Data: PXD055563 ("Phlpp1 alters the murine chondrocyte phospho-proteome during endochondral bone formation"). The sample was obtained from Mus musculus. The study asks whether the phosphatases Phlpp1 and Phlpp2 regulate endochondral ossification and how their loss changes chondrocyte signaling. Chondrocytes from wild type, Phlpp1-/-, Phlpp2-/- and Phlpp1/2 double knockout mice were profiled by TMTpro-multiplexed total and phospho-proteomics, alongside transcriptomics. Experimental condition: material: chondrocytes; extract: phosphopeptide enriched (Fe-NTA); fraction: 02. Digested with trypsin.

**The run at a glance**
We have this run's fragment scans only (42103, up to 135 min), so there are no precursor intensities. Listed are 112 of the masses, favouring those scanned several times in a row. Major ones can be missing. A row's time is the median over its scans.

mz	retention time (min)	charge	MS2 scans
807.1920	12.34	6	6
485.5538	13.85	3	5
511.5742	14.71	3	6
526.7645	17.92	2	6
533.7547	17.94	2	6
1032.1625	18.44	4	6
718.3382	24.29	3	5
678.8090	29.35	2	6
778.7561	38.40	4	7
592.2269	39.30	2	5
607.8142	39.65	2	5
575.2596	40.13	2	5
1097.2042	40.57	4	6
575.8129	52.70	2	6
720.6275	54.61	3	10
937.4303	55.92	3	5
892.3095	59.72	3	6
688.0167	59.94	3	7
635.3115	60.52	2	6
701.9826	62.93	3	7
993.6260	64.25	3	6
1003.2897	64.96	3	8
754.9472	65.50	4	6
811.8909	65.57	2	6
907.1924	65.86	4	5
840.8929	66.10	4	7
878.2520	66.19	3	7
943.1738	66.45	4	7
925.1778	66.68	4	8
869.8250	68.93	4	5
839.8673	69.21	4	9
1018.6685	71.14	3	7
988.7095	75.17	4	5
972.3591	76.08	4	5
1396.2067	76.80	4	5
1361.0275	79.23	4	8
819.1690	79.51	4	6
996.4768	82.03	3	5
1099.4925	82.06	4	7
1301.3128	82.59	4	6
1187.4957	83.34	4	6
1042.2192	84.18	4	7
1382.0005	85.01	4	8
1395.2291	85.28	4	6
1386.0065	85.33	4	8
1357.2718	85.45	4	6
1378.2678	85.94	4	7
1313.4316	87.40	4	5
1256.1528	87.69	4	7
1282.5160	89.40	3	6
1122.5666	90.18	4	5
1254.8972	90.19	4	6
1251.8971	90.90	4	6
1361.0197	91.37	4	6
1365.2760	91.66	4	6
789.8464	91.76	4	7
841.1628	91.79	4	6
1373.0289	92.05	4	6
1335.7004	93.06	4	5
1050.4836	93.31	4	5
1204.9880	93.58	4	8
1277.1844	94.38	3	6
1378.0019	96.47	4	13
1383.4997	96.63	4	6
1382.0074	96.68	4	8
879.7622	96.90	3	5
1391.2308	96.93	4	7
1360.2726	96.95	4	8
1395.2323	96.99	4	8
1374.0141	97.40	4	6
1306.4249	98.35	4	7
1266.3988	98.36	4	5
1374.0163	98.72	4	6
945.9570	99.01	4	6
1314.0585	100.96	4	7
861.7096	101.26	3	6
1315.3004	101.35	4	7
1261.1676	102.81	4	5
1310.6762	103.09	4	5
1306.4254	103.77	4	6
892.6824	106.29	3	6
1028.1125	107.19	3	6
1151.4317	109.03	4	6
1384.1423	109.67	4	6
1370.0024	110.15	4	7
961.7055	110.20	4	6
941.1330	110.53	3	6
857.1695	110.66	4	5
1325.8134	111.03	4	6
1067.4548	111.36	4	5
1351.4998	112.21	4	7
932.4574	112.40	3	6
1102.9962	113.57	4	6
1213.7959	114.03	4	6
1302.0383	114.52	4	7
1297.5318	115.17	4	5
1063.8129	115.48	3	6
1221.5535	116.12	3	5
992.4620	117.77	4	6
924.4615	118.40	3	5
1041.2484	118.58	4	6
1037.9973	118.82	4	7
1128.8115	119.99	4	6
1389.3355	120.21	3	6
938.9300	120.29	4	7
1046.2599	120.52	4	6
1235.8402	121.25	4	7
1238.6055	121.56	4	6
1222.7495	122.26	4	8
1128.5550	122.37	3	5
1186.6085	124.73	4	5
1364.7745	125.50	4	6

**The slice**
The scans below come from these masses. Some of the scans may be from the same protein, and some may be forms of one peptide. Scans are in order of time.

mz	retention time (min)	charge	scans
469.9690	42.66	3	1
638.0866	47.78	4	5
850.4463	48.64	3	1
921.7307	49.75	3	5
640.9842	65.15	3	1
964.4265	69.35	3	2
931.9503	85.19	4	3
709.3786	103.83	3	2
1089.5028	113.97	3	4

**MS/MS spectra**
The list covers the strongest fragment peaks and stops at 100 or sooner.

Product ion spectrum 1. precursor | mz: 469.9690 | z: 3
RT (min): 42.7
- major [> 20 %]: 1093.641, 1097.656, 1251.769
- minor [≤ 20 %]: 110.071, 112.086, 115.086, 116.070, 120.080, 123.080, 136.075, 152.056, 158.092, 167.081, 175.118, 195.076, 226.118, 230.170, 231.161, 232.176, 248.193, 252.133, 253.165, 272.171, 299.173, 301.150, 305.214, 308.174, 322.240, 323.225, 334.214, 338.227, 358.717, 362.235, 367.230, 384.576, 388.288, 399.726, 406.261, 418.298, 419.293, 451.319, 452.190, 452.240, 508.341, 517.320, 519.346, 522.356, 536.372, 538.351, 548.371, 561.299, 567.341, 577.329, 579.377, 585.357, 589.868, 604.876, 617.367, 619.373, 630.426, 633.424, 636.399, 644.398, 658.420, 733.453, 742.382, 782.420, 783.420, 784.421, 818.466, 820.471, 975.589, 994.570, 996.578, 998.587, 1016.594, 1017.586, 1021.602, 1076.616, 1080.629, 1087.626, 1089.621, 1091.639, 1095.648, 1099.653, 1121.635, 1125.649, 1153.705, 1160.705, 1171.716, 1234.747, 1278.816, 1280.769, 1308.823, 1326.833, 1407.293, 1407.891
Fragment assignments: 451.319 -> y1 +K[TMTpro], 508.341 -> y2 +G, 636.399 -> y3 +Q, 733.453 -> y4 +P, 367.230 -> y4(2+), 406.261 -> b1 +[TMTpro]-T, 519.346 -> b2 +L, 338.227 -> b3(2+) +R, 619.373 -> y3-NH3, 358.717 -> y4-NH3(2+), 658.420 -> b3-NH3, 1407.891 -> parent, 112.086 -> immonium R-NH3, 305.214 -> tag ion
Top candidate: [TMTpro]-TLRPQGK[TMTpro]
Confidence in the match: 90%

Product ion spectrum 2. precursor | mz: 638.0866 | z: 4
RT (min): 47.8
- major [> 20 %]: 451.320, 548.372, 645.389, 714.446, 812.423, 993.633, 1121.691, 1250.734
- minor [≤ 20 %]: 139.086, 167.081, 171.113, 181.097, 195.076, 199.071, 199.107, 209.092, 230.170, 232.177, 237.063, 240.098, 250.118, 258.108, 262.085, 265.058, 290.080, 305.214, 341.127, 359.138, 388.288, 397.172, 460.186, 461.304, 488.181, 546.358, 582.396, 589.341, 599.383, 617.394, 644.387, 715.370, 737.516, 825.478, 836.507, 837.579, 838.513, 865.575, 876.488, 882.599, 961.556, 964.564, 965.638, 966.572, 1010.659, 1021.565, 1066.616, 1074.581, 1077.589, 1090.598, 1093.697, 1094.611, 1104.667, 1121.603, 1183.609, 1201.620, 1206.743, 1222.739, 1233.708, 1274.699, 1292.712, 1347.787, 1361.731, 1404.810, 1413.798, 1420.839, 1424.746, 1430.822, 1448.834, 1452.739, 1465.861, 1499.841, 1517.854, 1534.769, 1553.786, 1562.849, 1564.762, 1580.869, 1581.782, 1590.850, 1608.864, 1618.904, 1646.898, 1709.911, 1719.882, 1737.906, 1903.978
Fragment assignments: 451.320 -> y1 +K[TMTpro], 548.372 -> y2 +P, 715.370 -> y3 +S[Phospho], 812.423 -> y4 +P, 737.516 -> b1 +[TMTpro]-K[TMTpro], 865.575 -> b2 +Q, 993.633 -> b3 +Q, 1121.691 -> b4 +Q, 1250.734 -> b5 +E, 1347.787 -> b6 +P, 1448.834 -> b7 +T, 1608.864 -> b8 +C[Carbamidomethyl], 1737.906 -> b9 +E, 617.394 -> y3-H3PO4, 714.446 -> y4-H3PO4, 1201.620 -> y8-H3PO4, 1104.667 -> b4-NH3, 1233.708 -> b5-NH3, 1430.822 -> b7-H2O, 1590.850 -> b8-H2O, 1719.882 -> b9-H2O, 1903.978 -> b11-H3PO4, 837.579 -> a2, 965.638 -> a3, 1093.697 -> a4, 1222.739 -> a5, 1420.839 -> a7, 1580.869 -> a8, 1709.911 -> a9, 171.113 -> internal PT-CO, 181.097 -> internal PT-H2O, 199.107 -> internal PT, 237.063 -> internal PS[Phospho]-CO, 240.098 -> internal QE-H2O, 258.108 -> internal QE, 262.085 -> internal TC[Carbamidomethyl], 265.058 -> internal PS[Phospho], 290.080 -> internal C[Carbamidomethyl]E, 341.127 -> internal PTC[Carbamidomethyl]-H2O, 359.138 -> internal PTC[Carbamidomethyl], 488.181 -> internal EPTC[Carbamidomethyl], 305.214 -> tag ion
Top candidate: [TMTpro]-K[TMTpro]QQQEPTC[Carbamidomethyl]EPS[Phospho]PK[TMTpro]
Confidence in the match: 99%

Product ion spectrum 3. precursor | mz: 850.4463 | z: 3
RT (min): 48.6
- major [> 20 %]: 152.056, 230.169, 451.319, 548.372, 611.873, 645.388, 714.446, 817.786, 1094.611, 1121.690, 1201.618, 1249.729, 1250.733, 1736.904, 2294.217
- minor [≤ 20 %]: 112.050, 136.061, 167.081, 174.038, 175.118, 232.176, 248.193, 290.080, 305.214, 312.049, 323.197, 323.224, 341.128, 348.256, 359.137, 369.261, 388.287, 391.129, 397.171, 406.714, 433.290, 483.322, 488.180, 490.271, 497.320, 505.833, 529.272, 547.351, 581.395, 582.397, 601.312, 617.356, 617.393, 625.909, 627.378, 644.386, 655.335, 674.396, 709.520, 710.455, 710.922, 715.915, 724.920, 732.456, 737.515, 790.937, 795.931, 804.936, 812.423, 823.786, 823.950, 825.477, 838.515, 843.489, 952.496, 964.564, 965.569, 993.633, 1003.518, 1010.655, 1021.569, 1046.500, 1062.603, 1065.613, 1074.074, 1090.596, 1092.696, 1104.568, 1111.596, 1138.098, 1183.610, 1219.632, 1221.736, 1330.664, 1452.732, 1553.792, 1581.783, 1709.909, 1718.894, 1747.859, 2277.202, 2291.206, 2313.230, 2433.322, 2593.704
Same neutral mass as scan 2, at another charge. The peaks in common include that scan's b1, b3, b4, b5, y1, y2 and y4.
Fragment assignments: 451.319 -> y1 +K[TMTpro], 548.372 -> y2 +P, 812.423 -> y4 +PS[Phospho], 406.714 -> y4(2+), 737.515 -> b1 +[TMTpro]-K[TMTpro], 369.261 -> b1(2+), 433.290 -> b2(2+) +Q, 993.633 -> b3 +Q, 497.320 -> b3(2+), 1121.690 -> b4 +Q, 1250.733 -> b5 +E, 674.396 -> b6(2+) +P, 724.920 -> b7(2+) +T, 804.936 -> b8(2+) +C[Carbamidomethyl], 617.393 -> y3-H3PO4, 714.446 -> y4-H3PO4, 843.489 -> y5-H3PO4, 1003.518 -> y6-H3PO4, 1104.568 -> y7-H3PO4, 1201.618 -> y8-H3PO4, 601.312 -> y8-H3PO4(2+), 1330.664 -> y9-H3PO4, 617.356 -> b5-NH3(2+), 715.915 -> b7-H2O(2+), 795.931 -> b8-H2O(2+), 952.496 -> b11-H3PO4(2+), 709.520 -> a1, 817.786 -> parent-H3PO4(3+), 290.080 -> internal C[Carbamidomethyl]E, 341.128 -> internal PTC[Carbamidomethyl]-H2O, 359.137 -> internal PTC[Carbamidomethyl], 391.129 -> internal TC[Carbamidomethyl]E, 488.180 -> internal EPTC[Carbamidomethyl], 305.214 -> tag ion
Top candidate: [TMTpro]-K[TMTpro]QQQEPTC[Carbamidomethyl]EPS[Phospho]PK[TMTpro]
Confidence in the match: 99%

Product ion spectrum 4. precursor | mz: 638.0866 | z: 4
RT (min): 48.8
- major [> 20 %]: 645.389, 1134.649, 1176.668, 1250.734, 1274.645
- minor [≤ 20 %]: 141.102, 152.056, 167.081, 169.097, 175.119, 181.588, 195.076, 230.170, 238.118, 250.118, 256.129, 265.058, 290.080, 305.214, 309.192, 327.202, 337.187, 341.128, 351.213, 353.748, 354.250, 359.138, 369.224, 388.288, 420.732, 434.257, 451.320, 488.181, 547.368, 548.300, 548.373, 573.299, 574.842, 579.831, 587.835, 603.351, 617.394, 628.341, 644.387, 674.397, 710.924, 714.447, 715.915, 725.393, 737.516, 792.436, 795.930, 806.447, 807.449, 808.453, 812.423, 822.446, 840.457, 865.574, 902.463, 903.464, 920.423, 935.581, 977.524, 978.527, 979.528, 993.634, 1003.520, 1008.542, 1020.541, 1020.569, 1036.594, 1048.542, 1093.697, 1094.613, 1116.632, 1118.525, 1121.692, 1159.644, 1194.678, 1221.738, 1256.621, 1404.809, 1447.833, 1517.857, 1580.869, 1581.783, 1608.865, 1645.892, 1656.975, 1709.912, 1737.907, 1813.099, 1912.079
Same precursor as scan 2. The peaks in common include that scan's b3, b4, b5, b8, b9, y1, y2 and y4.
Fragment assignments: 451.320 -> y1 +K[TMTpro], 548.373 -> y2 +P, 812.423 -> y4 +PS[Phospho], 737.516 -> b1 +[TMTpro]-K[TMTpro], 865.574 -> b2 +Q, 993.634 -> b3 +Q, 1121.692 -> b4 +Q, 1250.734 -> b5 +E, 674.397 -> b6(2+) +P, 1608.865 -> b8 +TC[Carbamidomethyl], 1737.907 -> b9 +E, 617.394 -> y3-H3PO4, 714.447 -> y4-H3PO4, 1003.520 -> y6-H3PO4, 715.915 -> b7-H2O(2+), 795.930 -> b8-H2O(2+), 1093.697 -> a4, 1580.869 -> a8, 1709.912 -> a9, 341.128 -> internal PTC[Carbamidomethyl]-H2O, 359.138 -> internal PTC[Carbamidomethyl], 488.181 -> internal EPTC[Carbamidomethyl], 305.214 -> tag ion
Top candidate: [TMTpro]-K[TMTpro]QQQEPTC[Carbamidomethyl]EPS[Phospho]PK[TMTpro]
Confidence in the match: 99%

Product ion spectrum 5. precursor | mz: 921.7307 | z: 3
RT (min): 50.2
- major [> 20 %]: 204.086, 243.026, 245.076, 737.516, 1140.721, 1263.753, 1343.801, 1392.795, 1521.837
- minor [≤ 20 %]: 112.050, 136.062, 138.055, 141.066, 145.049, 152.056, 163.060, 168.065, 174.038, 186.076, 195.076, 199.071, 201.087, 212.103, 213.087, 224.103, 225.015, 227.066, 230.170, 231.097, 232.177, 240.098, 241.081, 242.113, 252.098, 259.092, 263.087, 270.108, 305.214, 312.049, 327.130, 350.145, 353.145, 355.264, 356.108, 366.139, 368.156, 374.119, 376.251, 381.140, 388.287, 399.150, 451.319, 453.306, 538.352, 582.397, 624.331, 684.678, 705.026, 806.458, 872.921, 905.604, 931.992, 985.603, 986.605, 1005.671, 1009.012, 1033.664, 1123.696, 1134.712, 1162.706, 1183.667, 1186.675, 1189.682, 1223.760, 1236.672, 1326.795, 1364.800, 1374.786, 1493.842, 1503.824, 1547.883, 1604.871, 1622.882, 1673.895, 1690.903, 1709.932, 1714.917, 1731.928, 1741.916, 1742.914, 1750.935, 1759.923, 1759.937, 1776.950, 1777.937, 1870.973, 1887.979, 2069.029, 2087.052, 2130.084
Fragment assignments: 263.087 -> y2 +ED, 737.516 -> b1 +[TMTpro]-K[TMTpro], 905.604 -> b3 +PA, 453.306 -> b3(2+), 1033.664 -> b4 +Q, 1162.706 -> b5 +E, 1263.753 -> b6 +T, 1392.795 -> b7 +E, 1521.837 -> b8 +E, 1622.882 -> b9 +T, 1709.932 -> b10 +S, 245.076 -> y2-H2O, 374.119 -> y3-H2O, 1374.786 -> b7-H2O, 1503.824 -> b8-H2O, 1604.871 -> b9-H2O, 1005.671 -> a4, 1134.712 -> a5, 1364.800 -> a7, 1493.842 -> a8, 305.214 -> tag ion
Top candidate: [TMTpro]-K[TMTpro]PAQETEETSS[Phospho]QES[Phospho]AEED
Confidence in the match: 55%
Could also be: [TMTpro]-K[TMTpro]PAQETEETS[Phospho]SQES[Phospho]AEED (prob. 25%); [TMTpro]-K[TMTpro]PAQETEETS[Phospho]S[Phospho]QESAEED (prob. 20%)
The peaks do not settle the modification site.

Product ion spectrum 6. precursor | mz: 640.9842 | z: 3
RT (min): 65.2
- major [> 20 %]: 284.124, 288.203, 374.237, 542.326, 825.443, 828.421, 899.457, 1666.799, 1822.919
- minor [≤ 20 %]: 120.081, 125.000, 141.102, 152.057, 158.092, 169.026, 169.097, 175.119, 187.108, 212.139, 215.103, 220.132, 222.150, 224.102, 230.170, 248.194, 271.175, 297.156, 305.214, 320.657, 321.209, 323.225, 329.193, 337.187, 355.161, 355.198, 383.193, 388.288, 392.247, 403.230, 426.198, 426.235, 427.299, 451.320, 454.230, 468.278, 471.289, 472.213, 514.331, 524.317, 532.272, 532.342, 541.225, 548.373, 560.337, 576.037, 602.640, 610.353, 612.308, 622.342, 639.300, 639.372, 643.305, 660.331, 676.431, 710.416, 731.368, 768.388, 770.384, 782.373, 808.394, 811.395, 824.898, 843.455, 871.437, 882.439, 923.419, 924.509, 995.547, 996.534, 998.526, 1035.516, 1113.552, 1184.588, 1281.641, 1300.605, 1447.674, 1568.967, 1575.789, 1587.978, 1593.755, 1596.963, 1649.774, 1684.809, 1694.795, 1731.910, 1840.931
Fragment assignments: 175.119 -> y1 +R, 288.203 -> y2 +L, 403.230 -> y3 +D, 532.272 -> y4 +E, 660.331 -> y5 +Q, 731.368 -> y6 +A, 828.421 -> y7 +P, 899.457 -> y8 +A, 998.526 -> y9 +V, 1113.552 -> y10 +D, 1184.588 -> y11 +A, 1281.641 -> y12 +P, 472.213 -> b1 +[TMTpro]-S[Phospho], 808.394 -> b5, 923.419 -> b6 +D, 158.092 -> y1-NH3, 271.175 -> y2-NH3, 643.305 -> y5-NH3, 811.395 -> y7-NH3, 882.439 -> y8-NH3, 471.289 -> b2-H3PO4, 542.326 -> b3-H3PO4, 710.416 -> b5-H3PO4, 825.443 -> b6-H3PO4, 924.509 -> b7-H3PO4, 995.547 -> b8-H3PO4, 612.308 -> a3, 141.102 -> internal PA-CO, 169.097 -> internal PA, 187.108 -> internal DV-CO, 215.103 -> internal DV, 284.124 -> internal PAD, 297.156 -> internal PAQ, 337.187 -> internal PAPA, 355.161 -> internal APAD, 383.193 -> internal PADV, 426.198 -> internal PAQE, 454.230 -> internal PADVA, 541.225 -> internal PAQED, 305.214 -> tag ion
Top candidate: [TMTpro]-S[Phospho]PAPADVAPAQEDLR
Confidence in the match: 99%

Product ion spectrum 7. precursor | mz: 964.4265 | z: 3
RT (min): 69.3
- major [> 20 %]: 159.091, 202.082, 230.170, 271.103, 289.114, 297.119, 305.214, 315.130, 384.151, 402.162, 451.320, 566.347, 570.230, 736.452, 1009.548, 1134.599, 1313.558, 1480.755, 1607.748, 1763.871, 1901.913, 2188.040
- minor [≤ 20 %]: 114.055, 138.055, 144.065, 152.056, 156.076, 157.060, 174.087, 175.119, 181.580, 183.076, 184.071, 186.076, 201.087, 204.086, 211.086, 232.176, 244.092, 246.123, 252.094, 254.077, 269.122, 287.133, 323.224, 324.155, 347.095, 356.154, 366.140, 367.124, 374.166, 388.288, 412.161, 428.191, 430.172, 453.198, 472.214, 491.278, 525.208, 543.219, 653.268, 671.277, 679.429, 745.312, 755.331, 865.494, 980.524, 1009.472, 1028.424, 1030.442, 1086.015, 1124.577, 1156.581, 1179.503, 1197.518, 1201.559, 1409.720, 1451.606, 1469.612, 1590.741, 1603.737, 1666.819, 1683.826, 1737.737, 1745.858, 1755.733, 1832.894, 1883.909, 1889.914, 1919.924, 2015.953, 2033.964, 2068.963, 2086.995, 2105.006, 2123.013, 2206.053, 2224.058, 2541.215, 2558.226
Fragment assignments: 451.320 -> y1 +K[TMTpro], 566.347 -> y2 +D, 679.429 -> y3 +L, 736.452 -> y4 +G, 865.494 -> y5 +E, 1009.548 -> y7 +GS, 1124.577 -> y8 +D, 1409.720 -> y10 +RE, 1480.755 -> y11 +A, 1666.819 -> y13 +GE, 1763.871 -> y14 +P, 114.055 -> b1 +[Acetyl]-A, 201.087 -> b2 +S, 315.130 -> b3 +N, 402.162 -> b4 +S, 1745.858 -> y14-H2O, 1832.894 -> y15-H3PO4, 1919.924 -> y16-H3PO4, 2033.964 -> y17-H3PO4, 2105.006 -> y18-H3PO4, 2206.053 -> y19-H3PO4, 183.076 -> b2-H2O, 297.119 -> b3-H2O, 384.151 -> b4-H2O, 570.230 -> b5-H2O, 671.277 -> b6-H2O, 287.133 -> a3, 374.166 -> a4, 174.087 -> internal SN-CO, 184.071 -> internal SN-H2O, 202.082 -> internal SN, 271.103 -> internal SNS-H2O, 289.114 -> internal SNS, 472.214 -> internal ARED, 159.091 -> immonium W, 305.214 -> tag ion
Top candidate: [Acetyl]-ASNSWTANSS[Phospho]PGEAREDGSEGLDK[TMTpro]
Confidence in the match: 80%
Could also be: [Acetyl]-ASNSWTANS[Phospho]SPGEAREDGSEGLDK[TMTpro] (prob. 20%)
The peaks do not settle the modification site.

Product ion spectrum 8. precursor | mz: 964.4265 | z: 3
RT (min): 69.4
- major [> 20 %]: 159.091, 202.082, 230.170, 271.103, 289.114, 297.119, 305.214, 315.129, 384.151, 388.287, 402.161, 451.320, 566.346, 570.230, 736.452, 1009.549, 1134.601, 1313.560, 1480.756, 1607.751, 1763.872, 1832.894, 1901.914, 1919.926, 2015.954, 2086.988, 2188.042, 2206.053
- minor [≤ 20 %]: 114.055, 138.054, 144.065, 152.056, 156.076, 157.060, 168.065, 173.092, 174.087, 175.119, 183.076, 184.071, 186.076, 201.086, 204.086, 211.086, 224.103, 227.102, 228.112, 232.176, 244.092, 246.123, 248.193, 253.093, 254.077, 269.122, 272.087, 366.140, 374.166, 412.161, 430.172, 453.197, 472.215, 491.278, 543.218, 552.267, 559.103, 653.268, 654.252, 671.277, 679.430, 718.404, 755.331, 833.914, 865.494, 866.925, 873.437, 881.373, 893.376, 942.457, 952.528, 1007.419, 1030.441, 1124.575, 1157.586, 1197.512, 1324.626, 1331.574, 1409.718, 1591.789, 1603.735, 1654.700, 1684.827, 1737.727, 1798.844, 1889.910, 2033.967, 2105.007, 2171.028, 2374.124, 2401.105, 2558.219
Fragment assignments: 451.320 -> y1 +K[TMTpro], 566.346 -> y2 +D, 679.430 -> y3 +L, 736.452 -> y4 +G, 865.494 -> y5 +E, 952.528 -> y6 +S, 1009.549 -> y7 +G, 1124.575 -> y8 +D, 1409.718 -> y10 +RE, 1480.756 -> y11 +A, 833.914 -> y13(2+) +GE, 1763.872 -> y14 +P, 114.055 -> b1 +[Acetyl]-A, 201.086 -> b2 +S, 315.129 -> b3 +N, 402.161 -> b4 +S, 1591.789 -> y12-H2O, 873.437 -> y14-H2O(2+), 1832.894 -> y15-H3PO4, 1919.926 -> y16-H3PO4, 2033.967 -> y17-H3PO4, 2105.007 -> y18-H3PO4, 2206.053 -> y19-H3PO4, 183.076 -> b2-H2O, 297.119 -> b3-H2O, 384.151 -> b4-H2O, 570.230 -> b5-H2O, 671.277 -> b6-H2O, 173.092 -> a2, 374.166 -> a4, 174.087 -> internal SN-CO, 184.071 -> internal SN-H2O, 202.082 -> internal SN, 271.103 -> internal SNS-H2O, 289.114 -> internal SNS, 472.215 -> internal ARED, 159.091 -> immonium W, 305.214 -> tag ion
Top candidate: [Acetyl]-ASNSWTANSS[Phospho]PGEAREDGSEGLDK[TMTpro]
Confidence in the match: 75%
Could also be: [Acetyl]-ASNSWTANS[Phospho]SPGEAREDGSEGLDK[TMTpro] (prob. 20%)
The peaks do not settle the modification site.

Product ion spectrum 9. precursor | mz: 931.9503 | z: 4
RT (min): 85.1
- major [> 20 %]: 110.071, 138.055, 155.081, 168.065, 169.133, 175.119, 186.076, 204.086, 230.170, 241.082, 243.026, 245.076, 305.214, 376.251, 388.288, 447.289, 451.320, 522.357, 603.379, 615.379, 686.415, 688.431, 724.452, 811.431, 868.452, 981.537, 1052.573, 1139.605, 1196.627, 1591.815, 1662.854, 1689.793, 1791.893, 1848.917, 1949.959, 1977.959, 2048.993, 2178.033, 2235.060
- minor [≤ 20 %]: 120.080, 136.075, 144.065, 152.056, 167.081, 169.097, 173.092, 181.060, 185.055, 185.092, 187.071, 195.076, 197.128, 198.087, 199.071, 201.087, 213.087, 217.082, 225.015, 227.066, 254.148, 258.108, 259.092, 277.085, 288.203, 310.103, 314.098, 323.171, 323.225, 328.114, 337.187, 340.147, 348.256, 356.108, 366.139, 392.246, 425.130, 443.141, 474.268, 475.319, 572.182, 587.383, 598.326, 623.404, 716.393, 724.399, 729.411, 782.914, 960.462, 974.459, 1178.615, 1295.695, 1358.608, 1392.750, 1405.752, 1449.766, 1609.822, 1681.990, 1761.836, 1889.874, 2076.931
Fragment assignments: 175.119 -> y1 +R, 724.399 -> y6, 811.431 -> y7 +S, 868.452 -> y8 +G, 981.537 -> y9 +L, 1052.573 -> y10 +A, 1139.605 -> y11 +S, 1196.627 -> y12 +G, 1295.695 -> y13 +V, 1392.750 -> y14 +P, 1449.766 -> y15 +G, 392.246 -> b1 +[TMTpro]-S, 1689.793 -> b13, 1889.874 -> b15 +AE, 1178.615 -> y12-H2O, 974.459 -> y20-NH3(2+), 598.326 -> b3-H3PO4, 1405.752 -> b11-H3PO4, 1591.815 -> b13-H3PO4, 1662.854 -> b14-H3PO4, 1791.893 -> b15-H3PO4, 1848.917 -> b16-H3PO4, 1977.959 -> b17-H3PO4, 2048.993 -> b18-H3PO4, 2178.033 -> b19-H3PO4, 2235.060 -> b20-H3PO4, 254.148 -> internal GPV, 258.108 -> internal AEG, 323.171 -> internal PGPA, 110.071 -> immonium H, 136.075 -> immonium Y, 305.214 -> tag ion
Top candidate: [TMTpro]-SHS[Phospho]LSRPGPAEGEAEGEAEGPVGSALGSYATLTR
Confidence in the match: 65%
Could also be: [TMTpro]-SHSLS[Phospho]RPGPAEGEAEGEAEGPVGSALGSYATLTR (prob. 30%)
The peaks do not settle the modification site.

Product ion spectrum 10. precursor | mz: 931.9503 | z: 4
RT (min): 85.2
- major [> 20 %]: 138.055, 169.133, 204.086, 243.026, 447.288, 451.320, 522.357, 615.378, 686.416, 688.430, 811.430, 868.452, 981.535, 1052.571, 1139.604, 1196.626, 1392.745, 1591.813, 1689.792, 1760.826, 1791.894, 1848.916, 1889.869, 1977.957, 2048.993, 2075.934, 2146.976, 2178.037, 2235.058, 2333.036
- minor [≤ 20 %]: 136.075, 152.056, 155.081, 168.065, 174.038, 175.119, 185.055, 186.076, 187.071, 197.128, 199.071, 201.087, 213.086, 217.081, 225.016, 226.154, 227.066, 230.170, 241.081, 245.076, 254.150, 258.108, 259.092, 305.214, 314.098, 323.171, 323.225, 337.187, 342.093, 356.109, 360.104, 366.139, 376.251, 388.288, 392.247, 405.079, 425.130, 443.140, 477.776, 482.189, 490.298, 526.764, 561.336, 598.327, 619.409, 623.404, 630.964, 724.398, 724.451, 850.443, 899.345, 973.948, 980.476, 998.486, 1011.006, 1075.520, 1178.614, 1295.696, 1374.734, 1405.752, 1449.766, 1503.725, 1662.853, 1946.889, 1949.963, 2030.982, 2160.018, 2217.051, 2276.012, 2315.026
Fragment assignments: 175.119 -> y1 +R, 490.298 -> y4 +TLT, 561.336 -> y5 +A, 724.398 -> y6 +Y, 811.430 -> y7 +S, 868.452 -> y8 +G, 981.535 -> y9 +L, 1052.571 -> y10 +A, 1139.604 -> y11 +S, 1196.626 -> y12 +G, 1295.696 -> y13 +V, 1392.745 -> y14 +P, 1449.766 -> y15 +G, 392.247 -> b1 +[TMTpro]-S, 526.764 -> b6(2+), 1503.725 -> b11, 1689.792 -> b13 +GE, 1760.826 -> b14 +A, 1889.869 -> b15 +E, 1946.889 -> b16 +G, 973.948 -> b16(2+), 2075.934 -> b17 +E, 2146.976 -> b18 +A, 2276.012 -> b19 +E, 2333.036 -> b20 +G, 850.443 -> y8-H2O, 1178.614 -> y12-H2O, 1374.734 -> y14-H2O, 598.327 -> b3-H3PO4, 477.776 -> b6-H3PO4(2+), 1405.752 -> b11-H3PO4, 1591.813 -> b13-H3PO4, 1662.853 -> b14-H3PO4, 1791.894 -> b15-H3PO4, 1848.916 -> b16-H3PO4, 1977.957 -> b17-H3PO4, 2048.993 -> b18-H3PO4, 2178.037 -> b19-H3PO4, 2235.058 -> b20-H3PO4, 2315.026 -> b20-H2O, 155.081 -> internal PG, 169.133 -> internal PV-CO, 187.071 -> internal EG, 197.128 -> internal PV, 201.087 -> internal AE, 254.150 -> internal GPV, 258.108 -> internal AEG, 323.171 -> internal PGPA, 136.075 -> immonium Y, 305.214 -> tag ion
Top candidate: [TMTpro]-SHS[Phospho]LSRPGPAEGEAEGEAEGPVGSALGSYATLTR
Confidence in the match: 85%
Could also be: [TMTpro]-SHSLS[Phospho]RPGPAEGEAEGEAEGPVGSALGSYATLTR (prob. 10%)
The peaks do not settle the modification site.

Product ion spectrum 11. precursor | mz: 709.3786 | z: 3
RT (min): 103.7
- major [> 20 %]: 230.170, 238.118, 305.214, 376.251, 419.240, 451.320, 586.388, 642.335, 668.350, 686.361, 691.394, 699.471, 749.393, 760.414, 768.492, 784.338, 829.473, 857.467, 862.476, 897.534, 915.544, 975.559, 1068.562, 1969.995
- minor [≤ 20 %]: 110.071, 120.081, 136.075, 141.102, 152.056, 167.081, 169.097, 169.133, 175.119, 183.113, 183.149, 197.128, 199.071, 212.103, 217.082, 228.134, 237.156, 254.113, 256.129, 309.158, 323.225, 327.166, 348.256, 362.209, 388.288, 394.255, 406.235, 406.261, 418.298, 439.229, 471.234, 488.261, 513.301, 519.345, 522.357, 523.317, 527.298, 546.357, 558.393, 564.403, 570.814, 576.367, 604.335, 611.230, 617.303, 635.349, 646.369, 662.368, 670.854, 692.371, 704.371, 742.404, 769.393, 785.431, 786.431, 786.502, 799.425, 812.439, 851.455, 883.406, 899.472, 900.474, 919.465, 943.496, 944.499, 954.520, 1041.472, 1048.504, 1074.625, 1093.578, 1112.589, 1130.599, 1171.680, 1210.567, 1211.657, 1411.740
Fragment assignments: 175.119 -> y1 +R, 439.229 -> y3 +YT, 635.349 -> y5 +PV, 692.371 -> y6 +G, 749.393 -> y7 +G, 862.476 -> y8 +L, 975.559 -> y9 +L, 1074.625 -> y10 +V, 1171.680 -> y11 +P, 406.261 -> b1 +[TMTpro]-T, 519.345 -> b2 +I, 576.367 -> b3 +G, 691.394 -> b4 +D, 760.414 -> b5-H3PO4, 857.467 -> b6-H3PO4, 954.520 -> b7-H3PO4, 212.103 -> internal GGP, 228.134 -> internal LGG, 136.075 -> immonium Y, 305.214 -> tag ion
Top candidate: [TMTpro]-TIGDS[Phospho]PPVLLGGPVYTR
Confidence in the match: 99%

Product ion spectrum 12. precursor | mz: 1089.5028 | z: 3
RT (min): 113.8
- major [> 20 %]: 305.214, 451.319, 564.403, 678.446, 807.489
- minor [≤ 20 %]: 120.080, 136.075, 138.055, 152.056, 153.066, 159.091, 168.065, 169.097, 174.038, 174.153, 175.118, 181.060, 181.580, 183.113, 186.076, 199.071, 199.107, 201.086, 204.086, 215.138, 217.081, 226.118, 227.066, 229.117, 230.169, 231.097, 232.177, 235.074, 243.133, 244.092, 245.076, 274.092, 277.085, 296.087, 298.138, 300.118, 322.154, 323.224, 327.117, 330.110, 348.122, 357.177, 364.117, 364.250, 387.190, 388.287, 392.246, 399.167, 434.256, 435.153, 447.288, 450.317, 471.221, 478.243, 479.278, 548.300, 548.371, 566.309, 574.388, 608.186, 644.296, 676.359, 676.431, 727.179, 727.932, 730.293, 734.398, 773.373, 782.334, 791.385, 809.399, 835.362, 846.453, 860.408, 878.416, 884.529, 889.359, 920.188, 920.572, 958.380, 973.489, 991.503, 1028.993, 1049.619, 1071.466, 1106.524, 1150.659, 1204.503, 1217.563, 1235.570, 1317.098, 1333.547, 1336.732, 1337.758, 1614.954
Fragment assignments: 451.319 -> y1 +K[TMTpro], 564.403 -> y2 +I, 678.446 -> y3 +N, 807.489 -> y4 +E, 920.572 -> y5 +L, 1049.619 -> y6 +E, 1150.659 -> y7 +T, 1336.732 -> y8 +W, 392.246 -> b1 +[TMTpro]-S, 479.278 -> b2 +S, 889.359 -> b5 +S[Phospho]QD, 1204.503 -> b8 +SLD, 1333.547 -> b9 +E, 548.300 -> b3-H3PO4, 676.359 -> b4-H3PO4, 791.385 -> b5-H3PO4, 878.416 -> b6-H3PO4, 958.380 -> b6-H2O, 991.503 -> b7-H3PO4, 1071.466 -> b7-H2O, 1106.524 -> b8-H3PO4, 1235.570 -> b9-H3PO4, 364.250 -> a1, 199.071 -> internal ES-H2O, 201.086 -> internal EA, 215.138 -> internal EL-CO, 217.081 -> internal ES, 227.066 -> internal DE-H2O, 229.117 -> internal LD, 231.097 -> internal TE, 235.074 -> internal SM[Oxidation], 243.133 -> internal EL, 244.092 -> internal QD, 245.076 -> internal DE, 277.085 -> internal M[Oxidation]E, 330.110 -> internal M[Oxidation]EA-H2O, 348.122 -> internal M[Oxidation]EA, 357.177 -> internal LEN, 364.117 -> internal ESM[Oxidation], 435.153 -> internal SM[Oxidation]EA, 136.075 -> immonium Y, 159.091 -> immonium W, 305.214 -> tag ion
Top candidate: [TMTpro]-SSS[Phospho]QDSLDESM[Oxidation]EAYWTELENIK[TMTpro]
Confidence in the match: 95%

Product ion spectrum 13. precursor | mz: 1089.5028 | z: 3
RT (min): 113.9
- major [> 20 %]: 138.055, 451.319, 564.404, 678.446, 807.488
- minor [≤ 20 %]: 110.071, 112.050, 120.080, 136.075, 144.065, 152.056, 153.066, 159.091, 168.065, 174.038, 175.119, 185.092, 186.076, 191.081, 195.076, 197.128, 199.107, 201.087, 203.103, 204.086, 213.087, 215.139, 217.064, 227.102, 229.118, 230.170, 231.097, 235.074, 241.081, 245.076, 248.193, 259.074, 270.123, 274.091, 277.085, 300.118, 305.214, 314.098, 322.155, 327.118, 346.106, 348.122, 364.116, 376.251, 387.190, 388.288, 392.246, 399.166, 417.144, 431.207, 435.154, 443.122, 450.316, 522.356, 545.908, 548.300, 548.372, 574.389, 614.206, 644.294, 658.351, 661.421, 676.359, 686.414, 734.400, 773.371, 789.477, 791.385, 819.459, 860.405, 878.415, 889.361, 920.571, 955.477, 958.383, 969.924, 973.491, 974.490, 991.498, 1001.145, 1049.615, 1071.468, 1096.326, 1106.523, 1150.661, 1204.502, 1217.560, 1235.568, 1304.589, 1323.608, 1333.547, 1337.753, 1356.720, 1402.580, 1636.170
Same precursor as scan 12 and at about the same time. The peaks in common include scan 12's b9, y1, y2, y3, y4, y5, y6 and y7.
Fragment assignments: 451.319 -> y1 +K[TMTpro], 564.404 -> y2 +I, 678.446 -> y3 +N, 807.488 -> y4 +E, 920.571 -> y5 +L, 1049.615 -> y6 +E, 1150.661 -> y7 +T, 392.246 -> b1 +[TMTpro]-S, 889.361 -> b5, 1204.502 -> b8 +SLD, 1333.547 -> b9 +E, 661.421 -> y3-NH3, 789.477 -> y4-H2O, 548.300 -> b3-H3PO4, 676.359 -> b4-H3PO4, 791.385 -> b5-H3PO4, 878.415 -> b6-H3PO4, 958.383 -> b6-H2O, 991.498 -> b7-H3PO4, 1071.468 -> b7-H2O, 1106.523 -> b8-H3PO4, 1235.568 -> b9-H3PO4, 1402.580 -> b10-H2O, 201.087 -> internal EA, 203.103 -> internal TE-CO, 213.087 -> internal TE-H2O, 217.064 -> internal SM[Oxidation]-H2O, 229.118 -> internal LD, 231.097 -> internal TE, 235.074 -> internal SM[Oxidation], 245.076 -> internal DE, 259.074 -> internal M[Oxidation]E-H2O, 277.085 -> internal M[Oxidation]E, 346.106 -> internal ESM[Oxidation]-H2O, 348.122 -> internal M[Oxidation]EA, 364.116 -> internal ESM[Oxidation], 435.154 -> internal SM[Oxidation]EA, 136.075 -> immonium Y, 159.091 -> immonium W, 305.214 -> tag ion
Top candidate: [TMTpro]-SSS[Phospho]QDSLDESM[Oxidation]EAYWTELENIK[TMTpro]
Confidence in the match: 65%
Could also be: [TMTpro]-SS[Phospho]SQDSLDESM[Oxidation]EAYWTELENIK[TMTpro] (prob. 30%)
The peaks do not settle the modification site.

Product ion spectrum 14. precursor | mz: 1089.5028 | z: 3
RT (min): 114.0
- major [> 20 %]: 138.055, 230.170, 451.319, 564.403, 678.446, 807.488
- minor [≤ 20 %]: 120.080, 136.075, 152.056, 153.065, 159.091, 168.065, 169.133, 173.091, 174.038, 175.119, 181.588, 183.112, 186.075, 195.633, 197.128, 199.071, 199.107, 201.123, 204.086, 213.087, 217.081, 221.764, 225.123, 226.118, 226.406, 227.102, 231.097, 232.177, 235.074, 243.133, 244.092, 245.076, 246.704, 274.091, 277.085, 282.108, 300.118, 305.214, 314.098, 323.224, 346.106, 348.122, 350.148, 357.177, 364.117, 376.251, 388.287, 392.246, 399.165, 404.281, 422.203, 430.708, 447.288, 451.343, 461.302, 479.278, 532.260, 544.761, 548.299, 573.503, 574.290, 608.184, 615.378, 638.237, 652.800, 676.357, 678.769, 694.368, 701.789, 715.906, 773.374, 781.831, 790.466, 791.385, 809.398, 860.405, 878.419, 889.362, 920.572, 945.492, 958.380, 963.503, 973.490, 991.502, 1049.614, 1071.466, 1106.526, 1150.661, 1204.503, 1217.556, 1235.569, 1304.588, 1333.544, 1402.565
Same precursor as scan 12 and at about the same time. The peaks in common include that scan's b9, y1, y2, y3, y4, y5, y6 and y7.
Fragment assignments: 451.319 -> y1 +K[TMTpro], 564.403 -> y2 +I, 678.446 -> y3 +N, 807.488 -> y4 +E, 920.572 -> y5 +L, 1049.614 -> y6 +E, 1150.661 -> y7 +T, 392.246 -> b1 +[TMTpro]-S, 479.278 -> b2 +S, 889.362 -> b5 +S[Phospho]QD, 1204.503 -> b8 +SLD, 1333.544 -> b9 +E, 790.466 -> y4-NH3, 548.299 -> b3-H3PO4, 676.357 -> b4-H3PO4, 791.385 -> b5-H3PO4, 878.419 -> b6-H3PO4, 958.380 -> b6-H2O, 991.502 -> b7-H3PO4, 1071.466 -> b7-H2O, 1106.526 -> b8-H3PO4, 1235.569 -> b9-H3PO4, 1402.565 -> b10-H2O, 183.112 -> internal SL-H2O, 199.071 -> internal ES-H2O, 201.123 -> internal SL, 213.087 -> internal TE-H2O, 217.081 -> internal ES, 225.123 -> internal EL-H2O, 231.097 -> internal TE, 235.074 -> internal SM[Oxidation], 243.133 -> internal EL, 244.092 -> internal QD, 245.076 -> internal DE, 277.085 -> internal M[Oxidation]E, 346.106 -> internal ESM[Oxidation]-H2O, 348.122 -> internal M[Oxidation]EA, 350.148 -> internal YW, 357.177 -> internal LEN, 364.117 -> internal ESM[Oxidation], 136.075 -> immonium Y, 159.091 -> immonium W, 305.214 -> tag ion
Top candidate: [TMTpro]-SSS[Phospho]QDSLDESM[Oxidation]EAYWTELENIK[TMTpro]
Confidence in the match: 90%

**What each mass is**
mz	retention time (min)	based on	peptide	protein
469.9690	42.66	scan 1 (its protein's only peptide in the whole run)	[TMTpro]-TLRPQGK[TMTpro]	Lmf2 (rests on one peptide)
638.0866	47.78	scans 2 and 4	[TMTpro]-K[TMTpro]QQQEPTC[Carbamidomethyl]EPS[Phospho]PK[TMTpro]	Hmga2
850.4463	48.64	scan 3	[TMTpro]-K[TMTpro]QQQEPTC[Carbamidomethyl]EPS[Phospho]PK[TMTpro]	Hmga2
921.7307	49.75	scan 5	[TMTpro]-K[TMTpro]PAQETEETSS[Phospho]QES[Phospho]AEED (site uncertain)	Hmga2
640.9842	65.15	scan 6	[TMTpro]-S[Phospho]PAPADVAPAQEDLR	G3bp1
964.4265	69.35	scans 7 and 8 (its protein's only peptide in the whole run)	[Acetyl]-ASNSWTANSS[Phospho]PGEAREDGSEGLDK[TMTpro] (site uncertain)	Tead3 (rests on one peptide)
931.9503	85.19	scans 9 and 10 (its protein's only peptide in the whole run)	[TMTpro]-SHS[Phospho]LSRPGPAEGEAEGEAEGPVGSALGSYATLTR (site uncertain)	Caskin2 (rests on one peptide)
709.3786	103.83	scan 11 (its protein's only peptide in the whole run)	[TMTpro]-TIGDS[Phospho]PPVLLGGPVYTR	Farp2 (rests on one peptide)
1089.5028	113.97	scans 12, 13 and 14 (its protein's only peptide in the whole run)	[TMTpro]-SSS[Phospho]QDSLDESM[Oxidation]EAYWTELENIK[TMTpro]	Arhgap18 (rests on one peptide)

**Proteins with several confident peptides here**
- Scans 2, 3, 4 and 5: 2 peptides of High mobility group protein HMGI-C (Hmga2, P52927). These scans cover residues 34-46 and 91-108 of its 108 residues.